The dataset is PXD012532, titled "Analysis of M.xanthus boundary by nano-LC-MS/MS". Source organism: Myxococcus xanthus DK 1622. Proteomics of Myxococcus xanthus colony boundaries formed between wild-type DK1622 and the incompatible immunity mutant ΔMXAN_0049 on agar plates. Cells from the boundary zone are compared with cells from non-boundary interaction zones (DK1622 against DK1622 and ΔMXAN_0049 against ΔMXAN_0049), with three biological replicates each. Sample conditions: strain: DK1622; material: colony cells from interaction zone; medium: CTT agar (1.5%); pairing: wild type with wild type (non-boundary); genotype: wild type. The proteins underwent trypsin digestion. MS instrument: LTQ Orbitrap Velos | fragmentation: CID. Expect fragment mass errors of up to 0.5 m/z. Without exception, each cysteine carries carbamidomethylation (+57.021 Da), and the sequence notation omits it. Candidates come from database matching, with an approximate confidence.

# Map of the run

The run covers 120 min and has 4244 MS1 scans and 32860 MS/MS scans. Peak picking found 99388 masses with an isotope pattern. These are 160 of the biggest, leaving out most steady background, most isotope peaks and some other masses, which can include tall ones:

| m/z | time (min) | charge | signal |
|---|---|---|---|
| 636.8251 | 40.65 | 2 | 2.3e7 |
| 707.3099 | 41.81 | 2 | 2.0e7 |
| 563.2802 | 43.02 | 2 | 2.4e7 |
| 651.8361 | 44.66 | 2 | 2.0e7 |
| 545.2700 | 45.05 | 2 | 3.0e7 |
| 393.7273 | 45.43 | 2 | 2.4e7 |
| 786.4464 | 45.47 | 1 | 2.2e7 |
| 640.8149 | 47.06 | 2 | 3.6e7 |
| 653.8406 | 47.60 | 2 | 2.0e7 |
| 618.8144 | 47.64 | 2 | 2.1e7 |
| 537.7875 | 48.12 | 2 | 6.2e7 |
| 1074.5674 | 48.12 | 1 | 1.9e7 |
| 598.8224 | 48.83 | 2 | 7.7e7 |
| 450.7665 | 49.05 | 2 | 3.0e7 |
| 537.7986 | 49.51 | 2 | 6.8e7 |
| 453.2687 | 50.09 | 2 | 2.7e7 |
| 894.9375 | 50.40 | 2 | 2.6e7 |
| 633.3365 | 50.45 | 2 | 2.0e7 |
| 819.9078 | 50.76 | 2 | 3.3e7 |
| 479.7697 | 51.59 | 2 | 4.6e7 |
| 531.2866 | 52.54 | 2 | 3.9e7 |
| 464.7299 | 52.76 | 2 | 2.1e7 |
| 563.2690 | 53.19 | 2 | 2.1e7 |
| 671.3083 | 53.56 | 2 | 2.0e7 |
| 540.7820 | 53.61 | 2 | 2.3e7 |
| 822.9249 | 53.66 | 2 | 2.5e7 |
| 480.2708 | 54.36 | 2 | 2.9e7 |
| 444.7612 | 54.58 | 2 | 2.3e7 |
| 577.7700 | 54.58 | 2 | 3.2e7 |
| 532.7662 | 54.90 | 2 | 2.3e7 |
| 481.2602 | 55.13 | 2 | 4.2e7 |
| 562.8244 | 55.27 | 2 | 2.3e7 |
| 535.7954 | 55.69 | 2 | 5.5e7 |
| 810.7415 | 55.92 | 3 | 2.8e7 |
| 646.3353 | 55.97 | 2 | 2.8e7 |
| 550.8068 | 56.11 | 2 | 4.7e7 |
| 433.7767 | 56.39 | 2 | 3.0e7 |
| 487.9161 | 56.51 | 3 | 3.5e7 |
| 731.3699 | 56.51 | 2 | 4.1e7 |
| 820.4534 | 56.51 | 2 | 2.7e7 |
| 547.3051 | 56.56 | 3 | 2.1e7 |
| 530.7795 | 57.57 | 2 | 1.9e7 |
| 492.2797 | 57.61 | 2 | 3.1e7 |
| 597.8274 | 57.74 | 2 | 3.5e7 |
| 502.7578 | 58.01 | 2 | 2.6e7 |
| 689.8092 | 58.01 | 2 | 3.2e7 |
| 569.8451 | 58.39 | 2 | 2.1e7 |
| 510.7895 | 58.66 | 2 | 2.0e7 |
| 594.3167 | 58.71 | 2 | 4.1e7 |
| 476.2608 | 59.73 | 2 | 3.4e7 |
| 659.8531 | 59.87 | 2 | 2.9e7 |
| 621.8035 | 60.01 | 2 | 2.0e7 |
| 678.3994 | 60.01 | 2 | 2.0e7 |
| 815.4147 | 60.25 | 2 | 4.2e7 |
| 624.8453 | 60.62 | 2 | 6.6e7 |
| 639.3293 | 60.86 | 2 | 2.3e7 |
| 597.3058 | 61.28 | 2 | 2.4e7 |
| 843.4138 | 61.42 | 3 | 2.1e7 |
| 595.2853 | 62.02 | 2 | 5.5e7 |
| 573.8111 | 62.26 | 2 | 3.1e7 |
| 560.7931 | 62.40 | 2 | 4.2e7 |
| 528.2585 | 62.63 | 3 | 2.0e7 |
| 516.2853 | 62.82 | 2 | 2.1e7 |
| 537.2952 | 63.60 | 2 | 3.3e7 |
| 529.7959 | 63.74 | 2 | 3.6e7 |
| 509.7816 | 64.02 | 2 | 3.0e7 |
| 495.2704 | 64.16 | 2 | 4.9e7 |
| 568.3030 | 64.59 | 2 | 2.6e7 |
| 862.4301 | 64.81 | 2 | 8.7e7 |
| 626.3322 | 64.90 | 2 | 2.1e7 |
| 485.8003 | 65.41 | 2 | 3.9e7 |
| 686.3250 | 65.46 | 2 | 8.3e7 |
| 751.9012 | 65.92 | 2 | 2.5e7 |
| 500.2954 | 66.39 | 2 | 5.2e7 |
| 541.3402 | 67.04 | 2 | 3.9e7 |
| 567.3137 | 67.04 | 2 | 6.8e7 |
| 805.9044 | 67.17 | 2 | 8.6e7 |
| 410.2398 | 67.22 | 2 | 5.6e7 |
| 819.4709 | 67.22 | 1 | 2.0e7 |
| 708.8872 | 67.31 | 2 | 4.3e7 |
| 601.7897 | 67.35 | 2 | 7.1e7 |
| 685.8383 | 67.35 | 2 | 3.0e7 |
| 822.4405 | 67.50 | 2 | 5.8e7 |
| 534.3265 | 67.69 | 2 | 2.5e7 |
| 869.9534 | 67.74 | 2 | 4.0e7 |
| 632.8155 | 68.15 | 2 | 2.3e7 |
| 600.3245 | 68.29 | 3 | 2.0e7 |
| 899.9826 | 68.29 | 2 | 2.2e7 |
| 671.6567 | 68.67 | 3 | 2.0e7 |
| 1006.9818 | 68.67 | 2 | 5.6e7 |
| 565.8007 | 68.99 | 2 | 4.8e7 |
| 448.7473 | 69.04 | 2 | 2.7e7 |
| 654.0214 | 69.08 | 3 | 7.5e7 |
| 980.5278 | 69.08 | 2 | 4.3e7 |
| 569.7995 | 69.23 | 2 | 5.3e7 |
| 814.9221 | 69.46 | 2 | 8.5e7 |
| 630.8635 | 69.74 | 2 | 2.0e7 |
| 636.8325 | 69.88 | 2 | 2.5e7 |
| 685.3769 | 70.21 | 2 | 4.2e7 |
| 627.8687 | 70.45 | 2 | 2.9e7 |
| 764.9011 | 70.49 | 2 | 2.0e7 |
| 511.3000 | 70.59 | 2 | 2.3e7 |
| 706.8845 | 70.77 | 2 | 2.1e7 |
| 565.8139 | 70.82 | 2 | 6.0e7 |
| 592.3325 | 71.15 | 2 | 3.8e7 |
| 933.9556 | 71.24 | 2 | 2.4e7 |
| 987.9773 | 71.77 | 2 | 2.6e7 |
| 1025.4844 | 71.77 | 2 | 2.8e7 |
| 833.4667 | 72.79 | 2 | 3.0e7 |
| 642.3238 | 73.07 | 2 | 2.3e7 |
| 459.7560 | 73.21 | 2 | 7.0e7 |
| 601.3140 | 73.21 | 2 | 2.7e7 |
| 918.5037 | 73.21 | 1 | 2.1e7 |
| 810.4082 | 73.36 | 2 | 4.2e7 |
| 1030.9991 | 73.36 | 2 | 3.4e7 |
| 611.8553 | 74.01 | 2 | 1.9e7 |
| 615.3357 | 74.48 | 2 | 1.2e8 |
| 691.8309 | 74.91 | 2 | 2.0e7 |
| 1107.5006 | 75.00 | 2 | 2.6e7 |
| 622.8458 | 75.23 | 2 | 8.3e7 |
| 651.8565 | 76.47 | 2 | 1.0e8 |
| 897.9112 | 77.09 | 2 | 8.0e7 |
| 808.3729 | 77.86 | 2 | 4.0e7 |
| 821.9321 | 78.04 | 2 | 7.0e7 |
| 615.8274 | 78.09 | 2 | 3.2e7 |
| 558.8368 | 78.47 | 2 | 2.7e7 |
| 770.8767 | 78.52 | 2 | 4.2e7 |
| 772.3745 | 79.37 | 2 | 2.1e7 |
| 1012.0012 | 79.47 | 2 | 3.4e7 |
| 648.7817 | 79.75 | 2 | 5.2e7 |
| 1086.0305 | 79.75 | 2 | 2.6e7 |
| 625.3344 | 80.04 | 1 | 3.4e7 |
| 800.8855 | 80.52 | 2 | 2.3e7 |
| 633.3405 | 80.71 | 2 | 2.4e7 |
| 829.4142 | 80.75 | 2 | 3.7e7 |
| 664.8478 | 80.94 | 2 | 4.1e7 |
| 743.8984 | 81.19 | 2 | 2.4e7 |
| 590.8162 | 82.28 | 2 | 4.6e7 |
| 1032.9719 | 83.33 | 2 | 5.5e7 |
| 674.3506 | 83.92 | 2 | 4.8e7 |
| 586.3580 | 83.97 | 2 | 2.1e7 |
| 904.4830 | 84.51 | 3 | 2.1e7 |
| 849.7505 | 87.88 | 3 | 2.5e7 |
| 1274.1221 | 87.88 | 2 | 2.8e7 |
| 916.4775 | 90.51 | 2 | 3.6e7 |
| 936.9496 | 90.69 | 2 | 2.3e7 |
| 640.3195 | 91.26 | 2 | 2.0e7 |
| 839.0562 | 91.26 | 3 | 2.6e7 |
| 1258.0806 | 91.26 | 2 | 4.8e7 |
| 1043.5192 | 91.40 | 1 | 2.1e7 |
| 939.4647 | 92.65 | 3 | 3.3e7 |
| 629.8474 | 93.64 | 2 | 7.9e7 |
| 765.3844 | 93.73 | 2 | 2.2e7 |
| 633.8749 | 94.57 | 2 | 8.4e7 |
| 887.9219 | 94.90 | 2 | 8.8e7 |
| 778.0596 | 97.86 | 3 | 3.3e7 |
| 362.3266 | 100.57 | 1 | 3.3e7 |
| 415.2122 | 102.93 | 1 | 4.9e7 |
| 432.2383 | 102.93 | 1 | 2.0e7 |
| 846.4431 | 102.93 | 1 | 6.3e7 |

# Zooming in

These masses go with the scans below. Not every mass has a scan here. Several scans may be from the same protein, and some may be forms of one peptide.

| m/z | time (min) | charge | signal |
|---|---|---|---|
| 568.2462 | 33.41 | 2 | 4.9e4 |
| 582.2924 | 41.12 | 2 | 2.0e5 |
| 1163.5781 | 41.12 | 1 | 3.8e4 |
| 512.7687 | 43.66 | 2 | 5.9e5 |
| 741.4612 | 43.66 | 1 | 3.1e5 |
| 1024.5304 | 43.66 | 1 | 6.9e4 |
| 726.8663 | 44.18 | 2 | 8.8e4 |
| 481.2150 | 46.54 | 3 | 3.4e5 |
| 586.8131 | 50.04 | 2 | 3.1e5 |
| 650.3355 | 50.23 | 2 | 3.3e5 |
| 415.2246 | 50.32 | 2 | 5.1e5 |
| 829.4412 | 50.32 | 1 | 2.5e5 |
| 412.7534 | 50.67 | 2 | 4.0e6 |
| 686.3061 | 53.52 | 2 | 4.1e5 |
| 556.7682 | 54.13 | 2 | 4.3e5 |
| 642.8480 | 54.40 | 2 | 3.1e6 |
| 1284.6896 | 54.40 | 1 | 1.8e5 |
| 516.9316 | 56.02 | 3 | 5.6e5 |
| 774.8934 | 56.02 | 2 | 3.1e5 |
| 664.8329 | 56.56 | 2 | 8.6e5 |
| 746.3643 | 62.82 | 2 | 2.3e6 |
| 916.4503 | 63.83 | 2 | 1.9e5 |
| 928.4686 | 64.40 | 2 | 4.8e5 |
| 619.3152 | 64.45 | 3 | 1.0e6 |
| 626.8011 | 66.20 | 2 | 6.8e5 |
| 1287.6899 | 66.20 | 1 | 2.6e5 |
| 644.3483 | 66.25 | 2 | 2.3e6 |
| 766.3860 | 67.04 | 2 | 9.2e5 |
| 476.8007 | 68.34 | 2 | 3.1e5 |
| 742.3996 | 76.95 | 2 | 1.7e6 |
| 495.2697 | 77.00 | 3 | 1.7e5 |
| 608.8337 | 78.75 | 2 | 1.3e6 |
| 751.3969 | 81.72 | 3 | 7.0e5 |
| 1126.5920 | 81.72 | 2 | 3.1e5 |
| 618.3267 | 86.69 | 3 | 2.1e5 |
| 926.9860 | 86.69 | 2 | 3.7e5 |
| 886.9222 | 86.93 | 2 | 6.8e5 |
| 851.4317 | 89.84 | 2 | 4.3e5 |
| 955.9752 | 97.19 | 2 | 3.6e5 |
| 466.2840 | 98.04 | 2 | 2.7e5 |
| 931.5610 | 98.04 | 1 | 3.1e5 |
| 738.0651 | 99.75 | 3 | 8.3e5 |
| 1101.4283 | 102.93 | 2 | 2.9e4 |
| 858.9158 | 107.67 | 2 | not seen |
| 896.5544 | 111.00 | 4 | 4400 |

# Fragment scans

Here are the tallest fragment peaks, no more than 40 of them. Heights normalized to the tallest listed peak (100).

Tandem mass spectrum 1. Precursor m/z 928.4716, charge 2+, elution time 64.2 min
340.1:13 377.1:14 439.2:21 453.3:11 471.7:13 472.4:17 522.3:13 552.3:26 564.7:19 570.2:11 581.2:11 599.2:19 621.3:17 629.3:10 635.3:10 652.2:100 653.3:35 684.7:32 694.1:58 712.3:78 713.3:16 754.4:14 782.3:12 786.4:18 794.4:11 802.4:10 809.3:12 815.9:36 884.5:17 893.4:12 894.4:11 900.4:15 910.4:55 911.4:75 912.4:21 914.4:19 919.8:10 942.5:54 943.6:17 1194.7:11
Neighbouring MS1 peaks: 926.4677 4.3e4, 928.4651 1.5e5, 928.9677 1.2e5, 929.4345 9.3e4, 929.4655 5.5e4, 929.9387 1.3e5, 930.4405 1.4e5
What it could be:
1) ILAGDEEADMGNIVRPR, probability 90%
What each peak is:
mz,ion
754.4,y6
942.5,y8
471.7,y8++
564.7,y10++
629.3,y11++
694.1,y12++
815.9,y15++
599.2,b6
914.4,b9
794.4,y7-NH3
581.2,b6-H2O
943.6,y8 13C

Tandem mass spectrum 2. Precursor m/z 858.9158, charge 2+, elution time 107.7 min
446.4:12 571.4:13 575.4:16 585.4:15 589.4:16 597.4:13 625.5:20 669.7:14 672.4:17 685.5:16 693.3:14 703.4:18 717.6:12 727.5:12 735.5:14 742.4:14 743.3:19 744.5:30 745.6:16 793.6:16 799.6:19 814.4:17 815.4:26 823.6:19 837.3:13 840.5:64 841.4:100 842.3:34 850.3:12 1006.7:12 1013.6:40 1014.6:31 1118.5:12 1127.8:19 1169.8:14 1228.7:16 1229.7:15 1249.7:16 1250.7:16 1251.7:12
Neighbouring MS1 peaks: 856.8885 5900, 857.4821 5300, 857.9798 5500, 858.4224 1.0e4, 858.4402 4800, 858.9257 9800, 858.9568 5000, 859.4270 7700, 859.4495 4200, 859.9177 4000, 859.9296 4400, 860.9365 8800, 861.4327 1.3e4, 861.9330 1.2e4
What it could be:
1) DIMGATNPAQAAEGTIR selected as M+1, probability 85%
What each peak is:
mz,ion
446.4,y4
575.4,y5
717.6,y7
1013.6,y10
1127.8,y11
1228.7,y12
744.5,y15++
589.4,b6
703.4,b7
571.4,b6-H2O
1014.6,y10 13C
1229.7,y12 13C

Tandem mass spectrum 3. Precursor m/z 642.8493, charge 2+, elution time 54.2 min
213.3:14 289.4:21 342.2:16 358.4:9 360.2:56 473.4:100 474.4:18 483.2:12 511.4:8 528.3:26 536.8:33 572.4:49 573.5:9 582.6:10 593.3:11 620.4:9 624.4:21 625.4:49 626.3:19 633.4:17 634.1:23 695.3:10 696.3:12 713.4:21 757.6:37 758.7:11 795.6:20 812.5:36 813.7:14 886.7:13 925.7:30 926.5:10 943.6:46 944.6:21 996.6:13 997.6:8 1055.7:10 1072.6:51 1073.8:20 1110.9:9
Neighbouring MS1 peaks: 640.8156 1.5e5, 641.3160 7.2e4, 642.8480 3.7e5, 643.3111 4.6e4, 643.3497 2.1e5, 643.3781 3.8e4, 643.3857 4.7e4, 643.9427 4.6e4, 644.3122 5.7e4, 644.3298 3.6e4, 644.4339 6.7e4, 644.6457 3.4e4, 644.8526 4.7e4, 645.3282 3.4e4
What it could be:
1) VLEGENAVLANR, probability 99%
What each peak is:
mz,ion
289.4,y2
360.2,y3
473.4,y4
572.4,y5
757.6,y7
886.7,y8
943.6,y9
1072.6,y10
536.8,y10++
213.3,b2
342.2,b3
528.3,b5
713.4,b7
812.5,b8
925.7,b9
996.6,b10
1110.9,b11
511.4,b5-NH3
624.4,b6-H2O
625.4,b6-NH3
695.3,b7-H2O
696.3,b7-NH3
795.6,b8-NH3
634.1,prec-H2O++
474.4,y4 13C
573.5,y5 13C
626.3,b6-NH3 13C
758.7,y7 13C
813.7,b8 13C
944.6,y9 13C
997.6,b10 13C
1073.8,y10 13C

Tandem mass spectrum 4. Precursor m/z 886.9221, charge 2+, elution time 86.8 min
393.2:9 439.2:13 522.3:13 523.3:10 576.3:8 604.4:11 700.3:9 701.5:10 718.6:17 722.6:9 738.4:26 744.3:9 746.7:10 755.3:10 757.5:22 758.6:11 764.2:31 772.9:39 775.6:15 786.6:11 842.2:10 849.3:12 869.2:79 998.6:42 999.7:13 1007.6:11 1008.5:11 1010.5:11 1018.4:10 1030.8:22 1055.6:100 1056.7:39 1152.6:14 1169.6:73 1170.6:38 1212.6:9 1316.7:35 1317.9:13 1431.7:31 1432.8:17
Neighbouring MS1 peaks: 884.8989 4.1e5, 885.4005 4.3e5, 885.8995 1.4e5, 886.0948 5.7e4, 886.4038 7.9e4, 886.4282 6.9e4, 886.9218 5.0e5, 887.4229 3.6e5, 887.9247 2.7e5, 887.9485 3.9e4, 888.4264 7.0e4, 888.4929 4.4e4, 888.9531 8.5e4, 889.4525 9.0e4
What it could be:
1) EVLDFNGPYSEFVEK, probability 99%
What each peak is:
mz,ion
522.3,y4
738.4,y6
998.6,y8
1055.6,y9
1169.6,y10
1316.7,y11
1431.7,y12
772.9,y13++
604.4,b5
718.6,b6
1152.6,y10-NH3
439.2,b4-H2O
700.3,b6-H2O
701.5,b6-NH3
757.5,b7-H2O
1007.6,a9
576.3,a5 or y10-H2O++
758.6,b7-H2O 13C
999.7,y8 13C
1056.7,y9 13C
1170.6,y10 13C
1317.9,y11 13C
1432.8,y12 13C

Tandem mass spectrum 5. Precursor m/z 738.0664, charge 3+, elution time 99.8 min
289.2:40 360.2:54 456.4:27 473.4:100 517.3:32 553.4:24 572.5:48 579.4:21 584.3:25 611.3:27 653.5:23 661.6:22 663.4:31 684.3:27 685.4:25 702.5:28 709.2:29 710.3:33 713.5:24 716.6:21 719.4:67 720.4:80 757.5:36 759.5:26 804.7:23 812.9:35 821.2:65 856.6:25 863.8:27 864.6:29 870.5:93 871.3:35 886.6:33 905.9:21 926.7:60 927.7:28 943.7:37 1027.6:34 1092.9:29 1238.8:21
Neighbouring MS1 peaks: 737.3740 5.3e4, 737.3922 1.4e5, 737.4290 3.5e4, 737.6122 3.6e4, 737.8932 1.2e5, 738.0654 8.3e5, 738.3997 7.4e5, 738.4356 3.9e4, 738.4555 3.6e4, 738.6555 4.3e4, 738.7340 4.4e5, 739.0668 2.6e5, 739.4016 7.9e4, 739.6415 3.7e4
Against scan 3, this peptide measures about 927.49 Da heavier. Recurring here: scan 3's y2, y3, y4, y5, y7, y8 and y9.
What it could be:
1) MISGPVVLMVLEGENAVLANR, probability 99%
What each peak is:
mz,ion
289.2,y2
360.2,y3
473.4,y4
572.5,y5
757.5,y7
886.6,y8
943.7,y9
684.3,b7
1027.6,b10
821.2,b16++
870.5,b17++
456.4,y4-NH3
584.3,y11-H2O++
719.4,b14-H2O++

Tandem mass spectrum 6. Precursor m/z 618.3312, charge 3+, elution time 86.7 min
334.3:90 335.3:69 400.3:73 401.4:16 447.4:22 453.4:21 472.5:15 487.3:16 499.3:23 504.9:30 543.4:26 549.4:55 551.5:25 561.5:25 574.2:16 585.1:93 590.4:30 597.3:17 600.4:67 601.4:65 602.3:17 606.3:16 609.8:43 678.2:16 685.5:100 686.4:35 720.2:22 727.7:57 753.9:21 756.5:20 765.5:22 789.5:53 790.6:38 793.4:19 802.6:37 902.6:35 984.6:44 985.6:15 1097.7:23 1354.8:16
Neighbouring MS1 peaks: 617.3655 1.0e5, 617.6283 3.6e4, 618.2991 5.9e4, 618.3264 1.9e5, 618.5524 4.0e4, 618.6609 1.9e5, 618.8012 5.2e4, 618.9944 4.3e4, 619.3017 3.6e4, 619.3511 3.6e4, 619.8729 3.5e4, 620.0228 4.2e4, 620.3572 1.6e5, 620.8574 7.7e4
What it could be:
1) LLEDGDVLELAGEVPQR, probability 90%
What each peak is:
mz,ion
400.3,y3
499.3,y4
685.5,y6
756.5,y7
606.3,y11++
984.6,b9
1097.7,b10
549.4,b10++
585.1,b11++
1354.8,b13
678.2,b13++
727.7,b14++
453.4,b4-H2O
401.4,y3 13C
686.4,y6 13C
985.6,b9 13C

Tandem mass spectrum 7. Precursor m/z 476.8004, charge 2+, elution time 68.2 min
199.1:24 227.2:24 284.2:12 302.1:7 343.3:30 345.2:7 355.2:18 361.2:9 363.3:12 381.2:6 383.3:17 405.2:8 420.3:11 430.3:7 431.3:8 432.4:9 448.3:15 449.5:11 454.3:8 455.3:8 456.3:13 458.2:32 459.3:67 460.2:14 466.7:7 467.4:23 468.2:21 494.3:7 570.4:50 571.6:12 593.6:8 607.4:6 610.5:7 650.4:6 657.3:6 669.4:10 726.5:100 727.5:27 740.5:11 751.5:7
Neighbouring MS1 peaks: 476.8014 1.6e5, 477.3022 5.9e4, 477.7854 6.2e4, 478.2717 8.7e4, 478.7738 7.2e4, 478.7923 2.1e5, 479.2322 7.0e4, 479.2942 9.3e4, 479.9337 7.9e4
What it could be:
1) LLGVNLPAR, probability 99%
What each peak is:
mz,ion
343.3,y3
456.3,y4
570.4,y5
669.4,y6
726.5,y7
420.3,y8++
227.2,b2
284.2,b3
383.3,b4
610.5,b6
199.1,a2
571.6,y5 13C
727.5,y7 13C

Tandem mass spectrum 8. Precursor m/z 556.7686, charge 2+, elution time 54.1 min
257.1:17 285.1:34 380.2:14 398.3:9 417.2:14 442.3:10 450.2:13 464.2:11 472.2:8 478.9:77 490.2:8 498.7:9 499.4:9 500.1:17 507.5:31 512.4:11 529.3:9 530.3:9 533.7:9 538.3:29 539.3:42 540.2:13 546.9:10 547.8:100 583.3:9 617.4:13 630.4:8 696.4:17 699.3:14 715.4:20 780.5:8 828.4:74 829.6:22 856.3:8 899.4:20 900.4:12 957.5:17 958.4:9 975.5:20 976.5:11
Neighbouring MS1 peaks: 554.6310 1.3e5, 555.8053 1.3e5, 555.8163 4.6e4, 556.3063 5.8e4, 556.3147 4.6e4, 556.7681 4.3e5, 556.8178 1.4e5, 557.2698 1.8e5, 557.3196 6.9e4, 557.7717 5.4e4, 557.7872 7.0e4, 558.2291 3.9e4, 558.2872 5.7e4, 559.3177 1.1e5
What it could be:
1) HFLNAICTH, probability 99%
What each peak is:
mz,ion
417.2,y3
530.3,y4
715.4,y6
828.4,y7
975.5,y8
285.1,b2
398.3,b3
512.4,b4
696.4,b6
856.3,b7
957.5,b8
380.2,b3-H2O
257.1,y2 or a2
583.3,b5 or y5-H2O
547.8,prec-H2O++
829.6,y7 13C
976.5,y8 13C

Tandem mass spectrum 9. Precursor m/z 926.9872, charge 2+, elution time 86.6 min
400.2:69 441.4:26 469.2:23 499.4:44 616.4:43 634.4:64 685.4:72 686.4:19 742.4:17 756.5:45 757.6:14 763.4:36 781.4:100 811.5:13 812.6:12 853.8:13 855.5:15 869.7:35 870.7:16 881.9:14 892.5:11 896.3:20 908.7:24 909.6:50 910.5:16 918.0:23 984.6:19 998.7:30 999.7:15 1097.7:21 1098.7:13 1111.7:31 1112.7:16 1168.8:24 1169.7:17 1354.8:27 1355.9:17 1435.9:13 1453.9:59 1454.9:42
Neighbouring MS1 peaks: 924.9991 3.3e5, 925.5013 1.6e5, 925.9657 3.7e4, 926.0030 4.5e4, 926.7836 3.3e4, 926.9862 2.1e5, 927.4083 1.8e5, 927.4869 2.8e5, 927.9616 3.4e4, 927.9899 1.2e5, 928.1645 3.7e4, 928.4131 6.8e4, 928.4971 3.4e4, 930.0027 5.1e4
Same neutral mass as scan 6, in a different charge state and at about the same time. Recurring here: scan 6's b9, b10, b13, y3, y4, y6 and y7.
What it could be:
1) LLEDGDVLELAGEVPQR, probability 99%
What each peak is:
mz,ion
400.2,y3
499.4,y4
685.4,y6
756.5,y7
869.7,y8
998.7,y9
1111.7,y10
742.4,b7
855.5,b8
984.6,b9
1097.7,b10
1168.8,b11
1354.8,b13
1453.9,b14
1435.9,b14-H2O
918.0,prec-H2O++
686.4,y6 13C
757.6,y7 13C
870.7,y8 13C
999.7,y9 13C
1098.7,b10 13C
1112.7,y10 13C
1169.7,b11 13C
1355.9,b13 13C
1454.9,b14 13C

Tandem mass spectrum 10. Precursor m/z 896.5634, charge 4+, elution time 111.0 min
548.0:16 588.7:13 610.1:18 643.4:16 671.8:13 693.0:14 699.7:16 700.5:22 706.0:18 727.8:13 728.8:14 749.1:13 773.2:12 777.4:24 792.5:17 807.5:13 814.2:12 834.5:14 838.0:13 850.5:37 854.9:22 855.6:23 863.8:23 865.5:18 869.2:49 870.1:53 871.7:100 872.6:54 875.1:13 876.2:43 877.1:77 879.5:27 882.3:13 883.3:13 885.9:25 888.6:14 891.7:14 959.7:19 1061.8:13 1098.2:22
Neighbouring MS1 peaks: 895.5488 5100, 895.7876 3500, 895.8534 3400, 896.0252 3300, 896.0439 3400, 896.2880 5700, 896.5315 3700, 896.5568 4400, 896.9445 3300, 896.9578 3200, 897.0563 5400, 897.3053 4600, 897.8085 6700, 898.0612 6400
What it could be: no confident match

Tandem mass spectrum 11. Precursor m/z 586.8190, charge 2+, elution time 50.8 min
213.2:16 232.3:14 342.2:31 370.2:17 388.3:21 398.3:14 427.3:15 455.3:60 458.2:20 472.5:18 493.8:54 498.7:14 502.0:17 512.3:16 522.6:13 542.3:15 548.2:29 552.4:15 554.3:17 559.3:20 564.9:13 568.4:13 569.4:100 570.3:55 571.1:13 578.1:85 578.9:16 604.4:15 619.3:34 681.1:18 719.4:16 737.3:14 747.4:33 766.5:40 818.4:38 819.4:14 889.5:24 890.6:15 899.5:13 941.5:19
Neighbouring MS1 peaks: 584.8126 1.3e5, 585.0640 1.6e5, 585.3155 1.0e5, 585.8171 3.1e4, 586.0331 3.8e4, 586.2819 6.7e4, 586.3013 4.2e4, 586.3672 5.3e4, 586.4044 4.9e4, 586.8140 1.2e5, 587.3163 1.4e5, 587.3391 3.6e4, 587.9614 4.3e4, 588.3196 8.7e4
What it could be:
1) IGIAAQACGVGR, probability 90%
What each peak is:
mz,ion
232.3,y2
388.3,y4
548.2,y5
619.3,y6
747.4,y7
818.4,y8
889.5,y9
502.0,y10++
554.3,b6
941.5,b10
370.2,y4-H2O
398.3,a5
578.1,prec-H2O++
819.4,y8 13C
890.6,y9 13C

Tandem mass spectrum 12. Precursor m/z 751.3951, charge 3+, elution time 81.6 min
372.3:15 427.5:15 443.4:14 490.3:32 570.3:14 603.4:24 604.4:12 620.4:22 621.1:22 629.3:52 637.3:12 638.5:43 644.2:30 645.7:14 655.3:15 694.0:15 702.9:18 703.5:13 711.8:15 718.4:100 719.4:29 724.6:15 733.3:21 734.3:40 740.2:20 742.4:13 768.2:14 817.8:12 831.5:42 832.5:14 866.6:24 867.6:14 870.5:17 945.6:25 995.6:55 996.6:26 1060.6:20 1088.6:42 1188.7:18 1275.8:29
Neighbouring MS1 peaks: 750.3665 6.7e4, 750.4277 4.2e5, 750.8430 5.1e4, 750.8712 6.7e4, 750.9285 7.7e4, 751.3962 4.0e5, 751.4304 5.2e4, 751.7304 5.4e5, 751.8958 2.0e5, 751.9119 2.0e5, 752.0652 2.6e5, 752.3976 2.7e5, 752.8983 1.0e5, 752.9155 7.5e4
What it could be:
1) KPEGLLLDEPTNNLDIDSIR, probability 90%
What each peak is:
mz,ion
490.3,y4
603.4,y5
718.4,y6
831.5,y7
945.6,y8
629.3,y11++
694.0,y12++
638.5,b6
866.6,b8
995.6,b9
711.8,b13++
768.2,b14++
742.4,y13-H2O++
620.4,b6-H2O or y11-H2O++
604.4,y5 13C
719.4,y6 13C
832.5,y7 13C
867.6,b8 13C
996.6,b9 13C

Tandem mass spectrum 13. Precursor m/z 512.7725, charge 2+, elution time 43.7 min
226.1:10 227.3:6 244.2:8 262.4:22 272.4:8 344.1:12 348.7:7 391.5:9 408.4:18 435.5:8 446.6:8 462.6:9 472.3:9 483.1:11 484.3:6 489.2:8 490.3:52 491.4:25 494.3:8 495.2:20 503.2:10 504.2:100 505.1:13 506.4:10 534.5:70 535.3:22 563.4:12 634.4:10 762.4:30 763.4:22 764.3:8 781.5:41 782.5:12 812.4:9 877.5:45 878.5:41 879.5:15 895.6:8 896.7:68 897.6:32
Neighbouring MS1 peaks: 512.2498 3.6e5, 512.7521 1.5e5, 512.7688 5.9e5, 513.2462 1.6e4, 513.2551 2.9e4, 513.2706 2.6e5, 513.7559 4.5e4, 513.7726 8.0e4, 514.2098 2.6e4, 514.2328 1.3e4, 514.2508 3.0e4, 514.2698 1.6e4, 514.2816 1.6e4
What it could be:
1) KDFATSIDK, probability 99%
What each peak is:
mz,ion
262.4,y2
634.4,y6
781.5,y7
391.5,y7++
896.7,y8
244.2,b2
226.1,b2-H2O
563.4,y5 or b5
504.2,prec-H2O++
782.5,y7 13C
897.6,y8 13C

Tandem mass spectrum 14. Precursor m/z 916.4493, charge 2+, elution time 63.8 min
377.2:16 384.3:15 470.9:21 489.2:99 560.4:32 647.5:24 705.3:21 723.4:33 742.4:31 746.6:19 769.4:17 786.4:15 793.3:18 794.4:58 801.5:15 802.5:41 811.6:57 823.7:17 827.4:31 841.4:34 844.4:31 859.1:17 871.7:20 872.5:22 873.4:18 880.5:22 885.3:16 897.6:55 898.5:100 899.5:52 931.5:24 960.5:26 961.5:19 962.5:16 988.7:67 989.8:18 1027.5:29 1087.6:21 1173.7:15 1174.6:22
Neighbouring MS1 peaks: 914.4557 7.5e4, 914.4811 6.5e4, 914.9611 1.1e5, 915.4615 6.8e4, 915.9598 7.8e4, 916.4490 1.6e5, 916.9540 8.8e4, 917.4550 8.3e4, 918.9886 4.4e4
What it could be:
1) MNAAVEEVGGNLNGVTTR, probability 90%
What each peak is:
mz,ion
377.2,y3
647.5,y6
931.5,y9
988.7,y10
1087.6,y11
723.4,y14++
794.4,y16++
844.4,b8
742.4,y7-H2O
827.4,b8-NH3
989.8,y10 13C

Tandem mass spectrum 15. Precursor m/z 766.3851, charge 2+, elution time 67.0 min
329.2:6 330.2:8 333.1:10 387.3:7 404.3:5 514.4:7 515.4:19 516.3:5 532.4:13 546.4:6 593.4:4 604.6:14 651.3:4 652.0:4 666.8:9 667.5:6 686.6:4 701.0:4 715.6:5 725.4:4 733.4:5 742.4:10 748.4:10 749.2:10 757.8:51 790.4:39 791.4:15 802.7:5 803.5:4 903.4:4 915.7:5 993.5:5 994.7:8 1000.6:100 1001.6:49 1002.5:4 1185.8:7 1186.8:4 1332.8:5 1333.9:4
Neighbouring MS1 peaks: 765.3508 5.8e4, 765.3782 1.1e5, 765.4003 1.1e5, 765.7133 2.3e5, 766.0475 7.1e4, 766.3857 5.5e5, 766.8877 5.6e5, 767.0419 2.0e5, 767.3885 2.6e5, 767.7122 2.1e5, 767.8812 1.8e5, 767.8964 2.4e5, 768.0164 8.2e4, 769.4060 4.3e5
What it could be:
1) QAFGQPIGEFQGPR, probability 99%
What each peak is:
mz,ion
733.4,y6
790.4,y7
903.4,y8
1000.6,y9
593.4,y11++
1332.8,y12
666.8,y12++
404.3,b4
532.4,b5
742.4,b7
330.2,b3-NH3
387.3,b4-NH3
514.4,b5-H2O
515.4,b5-NH3
725.4,b7-NH3
757.8,prec-H2O++
516.3,b5-NH3 13C
791.4,y7 13C
1001.6,y9 13C
1333.9,y12 13C

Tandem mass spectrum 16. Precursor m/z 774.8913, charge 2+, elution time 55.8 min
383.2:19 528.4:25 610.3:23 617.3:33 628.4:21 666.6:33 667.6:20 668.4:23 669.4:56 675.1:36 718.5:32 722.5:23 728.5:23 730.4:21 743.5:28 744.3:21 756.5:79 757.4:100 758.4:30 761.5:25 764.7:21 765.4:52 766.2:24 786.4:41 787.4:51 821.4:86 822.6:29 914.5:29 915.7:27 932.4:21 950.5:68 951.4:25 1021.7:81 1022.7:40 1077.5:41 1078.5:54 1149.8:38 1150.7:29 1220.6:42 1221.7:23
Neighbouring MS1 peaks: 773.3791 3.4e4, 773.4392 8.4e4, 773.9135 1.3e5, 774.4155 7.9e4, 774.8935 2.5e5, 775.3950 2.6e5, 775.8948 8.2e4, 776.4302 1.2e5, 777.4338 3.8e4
What it could be:
1) LSQAQAEGFYAVHK, probability 99%
What each peak is:
mz,ion
617.3,y5
821.4,y7
950.5,y8
1021.7,y9
1149.8,y10
1220.6,y11
675.1,y12++
718.5,y13++
528.4,b5
728.5,b7
932.4,b9
914.5,b9-H2O
1077.5,b10-H2O
1078.5,b10-NH3
383.2,y3 or b4-NH3
822.6,y7 13C
951.4,y8 13C
1022.7,y9 13C
1150.7,y10 13C
1221.7,y11 13C

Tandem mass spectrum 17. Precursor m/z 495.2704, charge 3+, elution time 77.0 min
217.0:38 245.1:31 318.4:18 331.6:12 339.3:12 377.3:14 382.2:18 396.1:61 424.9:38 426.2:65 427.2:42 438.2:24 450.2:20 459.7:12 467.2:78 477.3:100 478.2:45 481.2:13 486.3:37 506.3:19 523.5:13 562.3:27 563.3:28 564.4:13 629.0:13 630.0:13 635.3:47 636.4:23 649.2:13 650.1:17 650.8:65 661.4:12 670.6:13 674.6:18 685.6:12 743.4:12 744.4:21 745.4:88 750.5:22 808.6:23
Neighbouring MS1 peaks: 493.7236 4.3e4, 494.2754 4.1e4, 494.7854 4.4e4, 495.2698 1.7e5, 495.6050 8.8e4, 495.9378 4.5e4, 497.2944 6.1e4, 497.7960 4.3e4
What it could be:
1) LLAPQLGGVEEAMR, probability 99%
What each peak is:
mz,ion
506.3,y4
635.3,y5
396.1,y7++
424.9,y8++
523.5,b5
750.5,b8
377.3,y3 or b4-H2O
481.2,y9++ or b10-H2O++

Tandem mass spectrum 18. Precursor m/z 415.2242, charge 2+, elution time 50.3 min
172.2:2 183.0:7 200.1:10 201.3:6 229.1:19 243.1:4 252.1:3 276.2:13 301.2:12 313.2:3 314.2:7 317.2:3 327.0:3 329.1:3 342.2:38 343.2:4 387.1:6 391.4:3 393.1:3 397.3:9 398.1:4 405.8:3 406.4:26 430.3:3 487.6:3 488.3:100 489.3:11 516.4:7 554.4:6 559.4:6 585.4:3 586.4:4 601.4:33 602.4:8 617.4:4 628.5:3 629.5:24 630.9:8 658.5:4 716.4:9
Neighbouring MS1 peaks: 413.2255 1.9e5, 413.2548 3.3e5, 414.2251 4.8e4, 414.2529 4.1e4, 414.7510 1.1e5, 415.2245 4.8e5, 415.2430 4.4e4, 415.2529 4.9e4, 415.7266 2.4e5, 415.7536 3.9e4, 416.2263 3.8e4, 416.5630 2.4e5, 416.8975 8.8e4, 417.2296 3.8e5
What it could be:
1) IDIPDTR, probability 98%
What each peak is:
mz,ion
276.2,y2
391.4,y3
488.3,y4
601.4,y5
301.2,y5++
716.4,y6
229.1,b2
342.2,b3
554.4,b5
314.2,a3
406.4,prec-H2O++
489.3,y4 13C
602.4,y5 13C

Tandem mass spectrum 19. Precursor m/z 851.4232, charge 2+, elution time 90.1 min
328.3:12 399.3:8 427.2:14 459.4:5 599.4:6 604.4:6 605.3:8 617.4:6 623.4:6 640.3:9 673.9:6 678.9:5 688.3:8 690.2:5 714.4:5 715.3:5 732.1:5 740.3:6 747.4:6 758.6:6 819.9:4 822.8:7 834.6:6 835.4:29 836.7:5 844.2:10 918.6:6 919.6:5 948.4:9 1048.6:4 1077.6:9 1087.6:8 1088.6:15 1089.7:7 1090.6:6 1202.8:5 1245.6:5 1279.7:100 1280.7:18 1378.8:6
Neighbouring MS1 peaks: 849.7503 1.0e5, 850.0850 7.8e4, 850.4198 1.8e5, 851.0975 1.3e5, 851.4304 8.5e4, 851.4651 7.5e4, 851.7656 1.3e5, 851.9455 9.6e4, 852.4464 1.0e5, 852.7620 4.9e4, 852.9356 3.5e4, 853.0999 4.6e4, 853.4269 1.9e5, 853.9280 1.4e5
What it could be: none found

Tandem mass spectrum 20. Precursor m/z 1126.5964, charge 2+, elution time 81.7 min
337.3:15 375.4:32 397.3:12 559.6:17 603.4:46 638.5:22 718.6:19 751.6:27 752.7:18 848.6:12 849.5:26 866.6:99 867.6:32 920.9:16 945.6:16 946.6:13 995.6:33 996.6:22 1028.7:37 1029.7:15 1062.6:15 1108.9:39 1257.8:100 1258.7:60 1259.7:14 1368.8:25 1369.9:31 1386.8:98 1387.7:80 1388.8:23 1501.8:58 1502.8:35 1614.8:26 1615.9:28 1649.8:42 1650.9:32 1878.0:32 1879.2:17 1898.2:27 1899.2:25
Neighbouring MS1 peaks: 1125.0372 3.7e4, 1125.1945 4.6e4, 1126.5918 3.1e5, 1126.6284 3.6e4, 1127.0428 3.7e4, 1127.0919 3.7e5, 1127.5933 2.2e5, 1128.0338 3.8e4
The same neutral mass as scan 12, at another charge and at about the same time. Recurring here: that scan's b6, b8, b9, y5, y6 and y8.
What it could be:
1) KPEGLLLDEPTNNLDIDSIR, probability 99%
What each peak is:
mz,ion
375.4,y3
603.4,y5
718.6,y6
945.6,y8
1257.8,y11
1386.8,y12
1501.8,y13
1614.8,y14
1898.2,y17
1062.6,y19++
638.5,b6
751.6,b7
866.6,b8
995.6,b9
1649.8,b15
1878.0,b17
1368.8,y12-H2O
337.3,b3-H2O
848.6,b8-H2O
849.5,b8-NH3
867.6,b8 13C
946.6,y8 13C
996.6,b9 13C
1258.7,y11 13C
1387.7,y12 13C
1502.8,y13 13C
1615.9,y14 13C
1650.9,b15 13C
1879.2,b17 13C
1899.2,y17 13C

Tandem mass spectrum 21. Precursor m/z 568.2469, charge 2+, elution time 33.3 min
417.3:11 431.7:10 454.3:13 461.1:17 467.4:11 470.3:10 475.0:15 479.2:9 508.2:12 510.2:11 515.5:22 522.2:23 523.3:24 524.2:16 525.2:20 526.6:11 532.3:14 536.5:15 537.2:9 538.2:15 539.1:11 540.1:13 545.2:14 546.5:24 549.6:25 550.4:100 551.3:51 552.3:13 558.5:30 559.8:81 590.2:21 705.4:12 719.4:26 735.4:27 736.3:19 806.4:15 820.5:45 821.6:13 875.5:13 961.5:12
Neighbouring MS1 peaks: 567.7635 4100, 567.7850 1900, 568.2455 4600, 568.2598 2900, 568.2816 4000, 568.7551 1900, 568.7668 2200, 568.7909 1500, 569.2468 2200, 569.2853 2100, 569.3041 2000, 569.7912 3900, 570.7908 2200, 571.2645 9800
What it could be:
1) SDITEEDGNR, probability 99%
What each peak is:
mz,ion
461.1,y4
590.2,y5
719.4,y6
820.5,y7
467.4,y8++
417.3,b4
961.5,b9
821.6,y7 13C

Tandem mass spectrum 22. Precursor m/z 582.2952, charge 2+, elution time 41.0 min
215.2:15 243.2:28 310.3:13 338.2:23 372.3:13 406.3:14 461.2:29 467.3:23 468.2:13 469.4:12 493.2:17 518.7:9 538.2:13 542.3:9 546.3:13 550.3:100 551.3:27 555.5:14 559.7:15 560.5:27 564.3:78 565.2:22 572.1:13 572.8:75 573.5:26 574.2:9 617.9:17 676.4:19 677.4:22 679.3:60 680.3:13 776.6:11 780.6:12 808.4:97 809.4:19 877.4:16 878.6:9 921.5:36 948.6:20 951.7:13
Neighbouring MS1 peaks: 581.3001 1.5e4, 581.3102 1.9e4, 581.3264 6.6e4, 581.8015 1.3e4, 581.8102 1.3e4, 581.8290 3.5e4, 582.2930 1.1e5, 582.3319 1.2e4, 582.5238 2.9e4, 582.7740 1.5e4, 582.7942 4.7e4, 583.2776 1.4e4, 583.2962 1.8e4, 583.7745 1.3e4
What it could be:
1) ELIEEGSTSAK, probability 99%
What each peak is:
mz,ion
406.3,y4
493.2,y5
550.3,y6
679.3,y7
808.4,y8
921.5,y9
243.2,b2
338.2,b3-H2O
467.3,b4-H2O
215.2,a2
572.8,prec-H2O++
551.3,y6 13C
680.3,y7 13C
809.4,y8 13C

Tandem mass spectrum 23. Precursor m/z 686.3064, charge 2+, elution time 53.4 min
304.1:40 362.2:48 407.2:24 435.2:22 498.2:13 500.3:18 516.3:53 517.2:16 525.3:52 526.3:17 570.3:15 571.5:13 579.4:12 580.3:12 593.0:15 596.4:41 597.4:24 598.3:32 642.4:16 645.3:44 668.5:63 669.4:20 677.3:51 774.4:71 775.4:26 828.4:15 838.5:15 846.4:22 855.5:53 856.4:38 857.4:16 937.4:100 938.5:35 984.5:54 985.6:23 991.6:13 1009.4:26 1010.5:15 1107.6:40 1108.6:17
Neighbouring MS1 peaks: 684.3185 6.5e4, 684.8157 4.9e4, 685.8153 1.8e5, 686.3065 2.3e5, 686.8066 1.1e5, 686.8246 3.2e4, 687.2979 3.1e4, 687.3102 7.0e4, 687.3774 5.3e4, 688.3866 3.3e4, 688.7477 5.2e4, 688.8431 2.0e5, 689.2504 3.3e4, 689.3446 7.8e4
What it could be:
1) YTGLYEEPDER, probability 99%
What each peak is:
mz,ion
304.1,y2
516.3,y4
645.3,y5
774.4,y6
937.4,y7
1107.6,y9
435.2,b4
598.3,b5
498.2,y4-H2O
838.5,b7-H2O
407.2,a4
570.3,a5
828.4,a7
677.3,prec-H2O++
517.2,y4 13C
775.4,y6 13C
938.5,y7 13C
1108.6,y9 13C

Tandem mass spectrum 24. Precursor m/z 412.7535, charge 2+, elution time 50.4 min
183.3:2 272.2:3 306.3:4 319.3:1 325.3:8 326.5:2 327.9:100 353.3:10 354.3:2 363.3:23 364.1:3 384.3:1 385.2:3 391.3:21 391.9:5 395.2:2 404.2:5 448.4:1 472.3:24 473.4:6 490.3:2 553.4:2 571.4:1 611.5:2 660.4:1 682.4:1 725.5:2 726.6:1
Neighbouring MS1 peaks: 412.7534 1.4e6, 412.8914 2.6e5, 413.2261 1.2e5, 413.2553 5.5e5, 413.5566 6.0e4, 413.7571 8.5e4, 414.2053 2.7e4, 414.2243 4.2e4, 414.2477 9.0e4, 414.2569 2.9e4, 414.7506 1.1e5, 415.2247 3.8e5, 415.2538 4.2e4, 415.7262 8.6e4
What it could be:
1) IITGPAPR, probability 70%
What each peak is:
mz,ion
272.2,y2
327.9,b3
385.2,b4
325.3,y3-H2O

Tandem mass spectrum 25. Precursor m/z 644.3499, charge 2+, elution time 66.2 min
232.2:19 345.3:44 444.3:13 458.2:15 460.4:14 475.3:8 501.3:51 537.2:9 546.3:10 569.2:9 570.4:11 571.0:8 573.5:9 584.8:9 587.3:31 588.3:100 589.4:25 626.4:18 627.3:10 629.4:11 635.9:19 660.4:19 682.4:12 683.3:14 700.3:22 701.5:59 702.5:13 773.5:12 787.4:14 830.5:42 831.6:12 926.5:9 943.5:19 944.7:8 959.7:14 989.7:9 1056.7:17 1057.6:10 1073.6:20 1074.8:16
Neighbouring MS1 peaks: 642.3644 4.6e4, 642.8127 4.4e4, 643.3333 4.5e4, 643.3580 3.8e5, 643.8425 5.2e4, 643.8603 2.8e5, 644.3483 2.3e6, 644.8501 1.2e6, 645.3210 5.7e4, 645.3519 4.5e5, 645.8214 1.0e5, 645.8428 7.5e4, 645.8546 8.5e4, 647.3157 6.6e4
What it could be:
1) LTNEEISGVLGR, probability 99%
What each peak is:
mz,ion
232.2,y2
345.3,y3
444.3,y4
501.3,y5
588.3,y6
701.5,y7
830.5,y8
959.7,y9
1073.6,y10
537.2,y10++
458.2,b4
587.3,b5
700.3,b6
787.4,b7
943.5,b9
1056.7,b10
569.2,b5-H2O
682.4,b6-H2O
683.3,b6-NH3
926.5,b9-NH3
570.4,b5-NH3 or y6-H2O
589.4,y6 13C
702.5,y7 13C
831.6,y8 13C
944.7,b9 13C
1057.6,b10 13C

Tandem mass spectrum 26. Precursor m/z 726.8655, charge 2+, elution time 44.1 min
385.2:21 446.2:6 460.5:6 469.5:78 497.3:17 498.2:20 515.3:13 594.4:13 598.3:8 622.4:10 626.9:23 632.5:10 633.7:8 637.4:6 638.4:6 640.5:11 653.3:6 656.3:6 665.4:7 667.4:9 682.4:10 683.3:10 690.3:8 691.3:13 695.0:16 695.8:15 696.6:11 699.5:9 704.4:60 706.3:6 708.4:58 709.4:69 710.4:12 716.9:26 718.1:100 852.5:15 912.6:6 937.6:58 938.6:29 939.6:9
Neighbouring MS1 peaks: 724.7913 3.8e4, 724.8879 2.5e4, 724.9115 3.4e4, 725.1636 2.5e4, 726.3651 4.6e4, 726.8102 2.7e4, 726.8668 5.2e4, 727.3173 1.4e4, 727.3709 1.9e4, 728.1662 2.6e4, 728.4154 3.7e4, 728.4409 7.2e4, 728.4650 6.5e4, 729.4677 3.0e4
What it could be:
1) QGTLDPHAGEIASR selected as M+1, probability 30%
What each peak is:
mz,ion
446.2,y4
632.5,y6
937.6,y9
469.5,y9++
515.3,b5
497.3,b5-H2O
498.2,b5-NH3
594.4,b6-H2O
938.6,y9 13C

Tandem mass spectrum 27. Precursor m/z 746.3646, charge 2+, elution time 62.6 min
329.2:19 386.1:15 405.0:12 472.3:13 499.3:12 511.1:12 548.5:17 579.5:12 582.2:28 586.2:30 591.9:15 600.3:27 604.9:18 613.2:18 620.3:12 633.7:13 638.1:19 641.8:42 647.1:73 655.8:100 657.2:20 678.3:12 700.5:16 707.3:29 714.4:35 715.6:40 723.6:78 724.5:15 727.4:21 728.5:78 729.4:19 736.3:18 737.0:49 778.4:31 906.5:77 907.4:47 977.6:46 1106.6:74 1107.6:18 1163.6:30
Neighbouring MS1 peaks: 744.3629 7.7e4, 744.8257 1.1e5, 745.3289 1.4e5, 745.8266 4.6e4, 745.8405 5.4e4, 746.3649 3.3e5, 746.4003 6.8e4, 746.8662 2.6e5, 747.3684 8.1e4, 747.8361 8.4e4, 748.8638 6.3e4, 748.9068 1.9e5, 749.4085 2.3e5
What it could be:
1) LQHLSQAQAEGFY, probability 99%
What each peak is:
mz,ion
329.2,y2
386.1,y3
586.2,y5
714.4,y6
579.5,b5
707.3,b6
778.4,b7
906.5,b8
977.6,b9
1106.6,b10
1163.6,b11
655.8,b12++
737.0,prec-H2O++
907.4,b8 13C
1107.6,b10 13C

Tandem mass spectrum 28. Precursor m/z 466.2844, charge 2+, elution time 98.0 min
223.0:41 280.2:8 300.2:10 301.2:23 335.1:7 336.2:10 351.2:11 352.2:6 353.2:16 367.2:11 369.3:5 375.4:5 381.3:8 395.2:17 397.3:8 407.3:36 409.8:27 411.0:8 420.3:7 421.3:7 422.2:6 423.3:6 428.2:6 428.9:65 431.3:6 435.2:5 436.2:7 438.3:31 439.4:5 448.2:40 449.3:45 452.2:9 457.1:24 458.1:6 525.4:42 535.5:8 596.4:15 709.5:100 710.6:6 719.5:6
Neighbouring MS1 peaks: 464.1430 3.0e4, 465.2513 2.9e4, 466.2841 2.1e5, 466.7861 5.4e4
What it could be:
1) VLLAQALFG, probability 99%
What each peak is:
mz,ion
223.0,y2
336.2,y3
407.3,y4
719.5,y7
397.3,b4
525.4,b5
596.4,b6
709.5,b7
369.3,a4
457.1,prec-H2O++
710.6,b7 13C

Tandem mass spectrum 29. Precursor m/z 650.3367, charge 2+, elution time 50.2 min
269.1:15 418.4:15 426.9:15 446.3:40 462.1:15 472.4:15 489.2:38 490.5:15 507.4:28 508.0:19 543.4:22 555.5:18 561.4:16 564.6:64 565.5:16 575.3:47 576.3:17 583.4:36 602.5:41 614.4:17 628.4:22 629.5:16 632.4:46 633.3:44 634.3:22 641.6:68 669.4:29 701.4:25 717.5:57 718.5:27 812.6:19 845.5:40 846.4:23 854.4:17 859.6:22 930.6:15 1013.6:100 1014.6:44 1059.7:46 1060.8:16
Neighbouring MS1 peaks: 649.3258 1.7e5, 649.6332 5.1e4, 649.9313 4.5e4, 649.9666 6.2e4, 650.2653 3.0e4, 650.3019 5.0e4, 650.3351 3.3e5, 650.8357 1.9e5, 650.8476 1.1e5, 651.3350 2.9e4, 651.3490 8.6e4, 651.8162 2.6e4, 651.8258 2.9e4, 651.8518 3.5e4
What it could be:
1) ATNPAQAAEGTIR, probability 99%
What each peak is:
mz,ion
446.3,y4
575.3,y5
717.5,y7
845.5,y8
1013.6,y10
507.4,y10++
564.6,y11++
583.4,b6
854.4,b9
628.4,y6-H2O
641.6,prec-H2O++
576.3,y5 13C
718.5,y7 13C
846.4,y8 13C
1014.6,y10 13C

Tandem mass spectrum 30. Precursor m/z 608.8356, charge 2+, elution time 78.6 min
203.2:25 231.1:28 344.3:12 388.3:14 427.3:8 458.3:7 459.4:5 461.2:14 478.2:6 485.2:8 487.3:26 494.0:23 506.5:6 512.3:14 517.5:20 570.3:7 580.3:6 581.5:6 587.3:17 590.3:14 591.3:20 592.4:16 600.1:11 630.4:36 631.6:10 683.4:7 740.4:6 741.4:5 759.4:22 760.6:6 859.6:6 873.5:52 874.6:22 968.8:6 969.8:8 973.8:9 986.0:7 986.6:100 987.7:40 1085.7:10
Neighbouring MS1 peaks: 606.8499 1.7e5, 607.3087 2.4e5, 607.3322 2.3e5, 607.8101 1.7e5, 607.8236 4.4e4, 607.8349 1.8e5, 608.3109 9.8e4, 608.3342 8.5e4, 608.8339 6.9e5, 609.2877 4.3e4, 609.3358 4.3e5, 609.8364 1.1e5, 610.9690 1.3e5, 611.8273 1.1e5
What it could be:
1) MVLNELEAGLK, probability 99%
What each peak is:
mz,ion
388.3,y4
517.5,y5
630.4,y6
759.4,y7
873.5,y8
986.6,y9
494.0,y9++
1085.7,y10
231.1,b2
344.3,b3
458.3,b4
587.3,b5
570.3,b5-NH3
683.4,b6-NH3
203.2,a2
600.1,prec-H2O++
631.6,y6 13C
760.6,y7 13C
874.6,y8 13C
987.7,y9 13C

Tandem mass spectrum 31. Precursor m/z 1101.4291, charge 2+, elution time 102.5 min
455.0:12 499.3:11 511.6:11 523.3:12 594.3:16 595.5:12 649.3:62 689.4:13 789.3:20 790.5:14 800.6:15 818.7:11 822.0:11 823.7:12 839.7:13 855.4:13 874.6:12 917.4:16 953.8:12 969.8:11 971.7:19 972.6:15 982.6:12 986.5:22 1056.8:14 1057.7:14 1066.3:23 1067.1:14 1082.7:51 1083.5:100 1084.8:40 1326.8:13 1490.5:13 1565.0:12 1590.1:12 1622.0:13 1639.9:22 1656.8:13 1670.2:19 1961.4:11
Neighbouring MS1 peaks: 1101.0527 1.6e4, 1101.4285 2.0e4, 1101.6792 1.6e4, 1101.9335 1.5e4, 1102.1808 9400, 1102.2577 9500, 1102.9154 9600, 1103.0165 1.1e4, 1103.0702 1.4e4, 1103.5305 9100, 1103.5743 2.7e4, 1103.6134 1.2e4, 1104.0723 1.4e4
What it could be: none found

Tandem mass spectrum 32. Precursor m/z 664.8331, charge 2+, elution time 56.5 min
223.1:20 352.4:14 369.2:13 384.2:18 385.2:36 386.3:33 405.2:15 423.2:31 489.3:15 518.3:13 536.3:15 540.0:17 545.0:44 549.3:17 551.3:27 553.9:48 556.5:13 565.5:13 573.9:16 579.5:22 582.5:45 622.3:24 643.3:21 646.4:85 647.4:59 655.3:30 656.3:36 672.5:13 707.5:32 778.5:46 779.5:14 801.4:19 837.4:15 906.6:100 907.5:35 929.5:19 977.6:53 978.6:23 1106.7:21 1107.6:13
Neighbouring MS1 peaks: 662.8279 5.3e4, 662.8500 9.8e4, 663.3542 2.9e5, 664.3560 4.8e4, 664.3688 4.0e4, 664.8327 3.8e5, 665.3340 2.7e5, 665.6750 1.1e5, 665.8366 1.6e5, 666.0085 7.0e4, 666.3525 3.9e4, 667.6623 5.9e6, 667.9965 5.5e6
Compared with scan 27, the neutral mass is about 163.06 Da lighter. Shared peaks include scan 27's b5, b6, b7, b8, b9 and b10. Moved by the same mass: that scan's y3 to 223.1 (y2 here), y5 to 423.2 (y4 here), y6 to 551.3 (y5 here).
What it could be:
1) LQHLSQAQAEGF, probability 99%
What each peak is:
mz,ion
223.1,y2
352.4,y3
423.2,y4
551.3,y5
622.3,y6
837.4,y8
579.5,b5
707.5,b6
778.5,b7
906.6,b8
977.6,b9
489.3,b9++
1106.7,b10
553.9,b10++
582.5,b11++
405.2,y4-H2O
656.3,prec-H2O++
779.5,b7 13C
907.5,b8 13C
978.6,b9 13C
1107.6,b10 13C

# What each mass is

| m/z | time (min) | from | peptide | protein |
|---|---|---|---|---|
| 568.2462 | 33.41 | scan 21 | SDITEEDGNR | Probable ATP-binding protein YbiT (Q1D3L9) |
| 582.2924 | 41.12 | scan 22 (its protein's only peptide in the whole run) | ELIEEGSTSAK | CBS/transporter associated domain protein (Q1D316) (rests on one peptide) |
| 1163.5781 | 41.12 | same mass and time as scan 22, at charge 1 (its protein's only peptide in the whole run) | ELIEEGSTSAK | CBS/transporter associated domain protein (Q1D316) (rests on one peptide) |
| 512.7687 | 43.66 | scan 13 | KDFATSIDK | ndk |
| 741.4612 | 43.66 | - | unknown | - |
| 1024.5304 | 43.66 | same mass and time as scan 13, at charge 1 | KDFATSIDK | ndk |
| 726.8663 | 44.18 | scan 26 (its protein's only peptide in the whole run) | QGTLDPHAGEIASR selected as M+1 (only a guess) | CBS/transporter associated domain protein (Q1D316), if the peptide is right (rests on one peptide) |
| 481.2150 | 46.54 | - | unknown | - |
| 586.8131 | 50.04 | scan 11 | IGIAAQACGVGR | acdA |
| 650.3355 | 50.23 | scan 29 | ATNPAQAAEGTIR | ndk |
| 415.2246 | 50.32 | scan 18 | IDIPDTR | prkA |
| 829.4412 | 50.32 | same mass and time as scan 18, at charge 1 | IDIPDTR | prkA |
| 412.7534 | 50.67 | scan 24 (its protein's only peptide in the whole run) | IITGPAPR (uncertain) | NADH:ubiquinone reductase (non-electrogenic) (A0AAE6KR12), if the peptide is right (rests on one peptide) |
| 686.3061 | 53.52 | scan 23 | YTGLYEEPDER | prkA |
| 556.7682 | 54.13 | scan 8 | HFLNAICTH | Probable ATP-binding protein YbiT (Q1D3L9) |
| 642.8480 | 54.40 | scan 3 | VLEGENAVLANR | ndk |
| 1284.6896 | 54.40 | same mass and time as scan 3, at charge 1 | VLEGENAVLANR | ndk |
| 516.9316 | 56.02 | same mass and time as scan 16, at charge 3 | LSQAQAEGFYAVHK | ndk |
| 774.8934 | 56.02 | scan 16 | LSQAQAEGFYAVHK | ndk |
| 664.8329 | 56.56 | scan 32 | LQHLSQAQAEGF | ndk |
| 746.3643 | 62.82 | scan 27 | LQHLSQAQAEGFY | ndk |
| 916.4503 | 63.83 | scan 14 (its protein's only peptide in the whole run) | MNAAVEEVGGNLNGVTTR | Peptidase, M16 (Pitrilysin) family (Q1D2D3) (rests on one peptide) |
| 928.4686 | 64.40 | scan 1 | ILAGDEEADMGNIVRPR | Probable ATP-binding protein YbiT (Q1D3L9) |
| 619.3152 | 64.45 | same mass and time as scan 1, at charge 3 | ILAGDEEADMGNIVRPR | Probable ATP-binding protein YbiT (Q1D3L9) |
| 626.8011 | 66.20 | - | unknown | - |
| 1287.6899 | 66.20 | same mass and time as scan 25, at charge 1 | LTNEEISGVLGR | Probable ATP-binding protein YbiT (Q1D3L9) |
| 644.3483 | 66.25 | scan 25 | LTNEEISGVLGR | Probable ATP-binding protein YbiT (Q1D3L9) |
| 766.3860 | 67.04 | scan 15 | QAFGQPIGEFQGPR | acdA |
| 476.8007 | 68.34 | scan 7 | LLGVNLPAR | acdA |
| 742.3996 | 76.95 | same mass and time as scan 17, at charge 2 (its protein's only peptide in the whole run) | LLAPQLGGVEEAMR | TIGR02265 family protein (Q1CVQ9) (rests on one peptide) |
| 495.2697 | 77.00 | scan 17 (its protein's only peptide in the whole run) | LLAPQLGGVEEAMR | TIGR02265 family protein (Q1CVQ9) (rests on one peptide) |
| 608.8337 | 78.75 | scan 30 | MVLNELEAGLK | prkA |
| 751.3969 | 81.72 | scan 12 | KPEGLLLDEPTNNLDIDSIR | Probable ATP-binding protein YbiT (Q1D3L9) |
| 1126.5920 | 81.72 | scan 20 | KPEGLLLDEPTNNLDIDSIR | Probable ATP-binding protein YbiT (Q1D3L9) |
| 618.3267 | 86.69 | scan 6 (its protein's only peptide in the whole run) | LLEDGDVLELAGEVPQR | Metallo-beta-lactamase family protein (Q1CZT7) (rests on one peptide) |
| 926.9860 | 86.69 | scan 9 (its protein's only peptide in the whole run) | LLEDGDVLELAGEVPQR | Metallo-beta-lactamase family protein (Q1CZT7) (rests on one peptide) |
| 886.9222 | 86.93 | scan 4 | EVLDFNGPYSEFVEK | Probable ATP-binding protein YbiT (Q1D3L9) |
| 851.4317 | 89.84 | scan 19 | unknown | - |
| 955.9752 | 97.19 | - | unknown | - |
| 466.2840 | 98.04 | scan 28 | VLLAQALFG | Probable ATP-binding protein YbiT (Q1D3L9) |
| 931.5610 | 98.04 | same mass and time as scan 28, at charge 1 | VLLAQALFG | Probable ATP-binding protein YbiT (Q1D3L9) |
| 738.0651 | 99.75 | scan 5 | MISGPVVLMVLEGENAVLANR | ndk |
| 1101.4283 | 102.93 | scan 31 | unknown | - |
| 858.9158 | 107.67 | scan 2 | DIMGATNPAQAAEGTIR selected as M+1 | ndk |
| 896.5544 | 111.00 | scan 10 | unknown | - |

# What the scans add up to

- Scans 1, 4, 8, 12, 20, 21, 25 and 28: 7 peptides of Probable ATP-binding protein YbiT (MXAN_4586, Q1D3L9). These scans cover residues 46-62, 104-113, 162-190, 211-219, 409-420 and 509-523 of its 532 residues.
- Scans 2, 3, 5, 13, 16, 27, 29 and 32: 8 peptides of Nucleoside diphosphate kinase (ndk, Q1D6I7). These scans cover residues 39-55 and 67-113 of its 145 residues.
- Scans 7, 11 and 15: 3 peptides of Cyclohex-1-ene-1-carbonyl-CoA dehydrogenase (acdA, Q1D5U6). These scans cover residues 50-58, 243-254 and 268-281 of its 381 residues.
- Scans 18, 23 and 30: 3 peptides of PrkA protein (prkA, Q1D060). These scans cover residues 484-494, 562-572 and 581-587 of its 687 residues.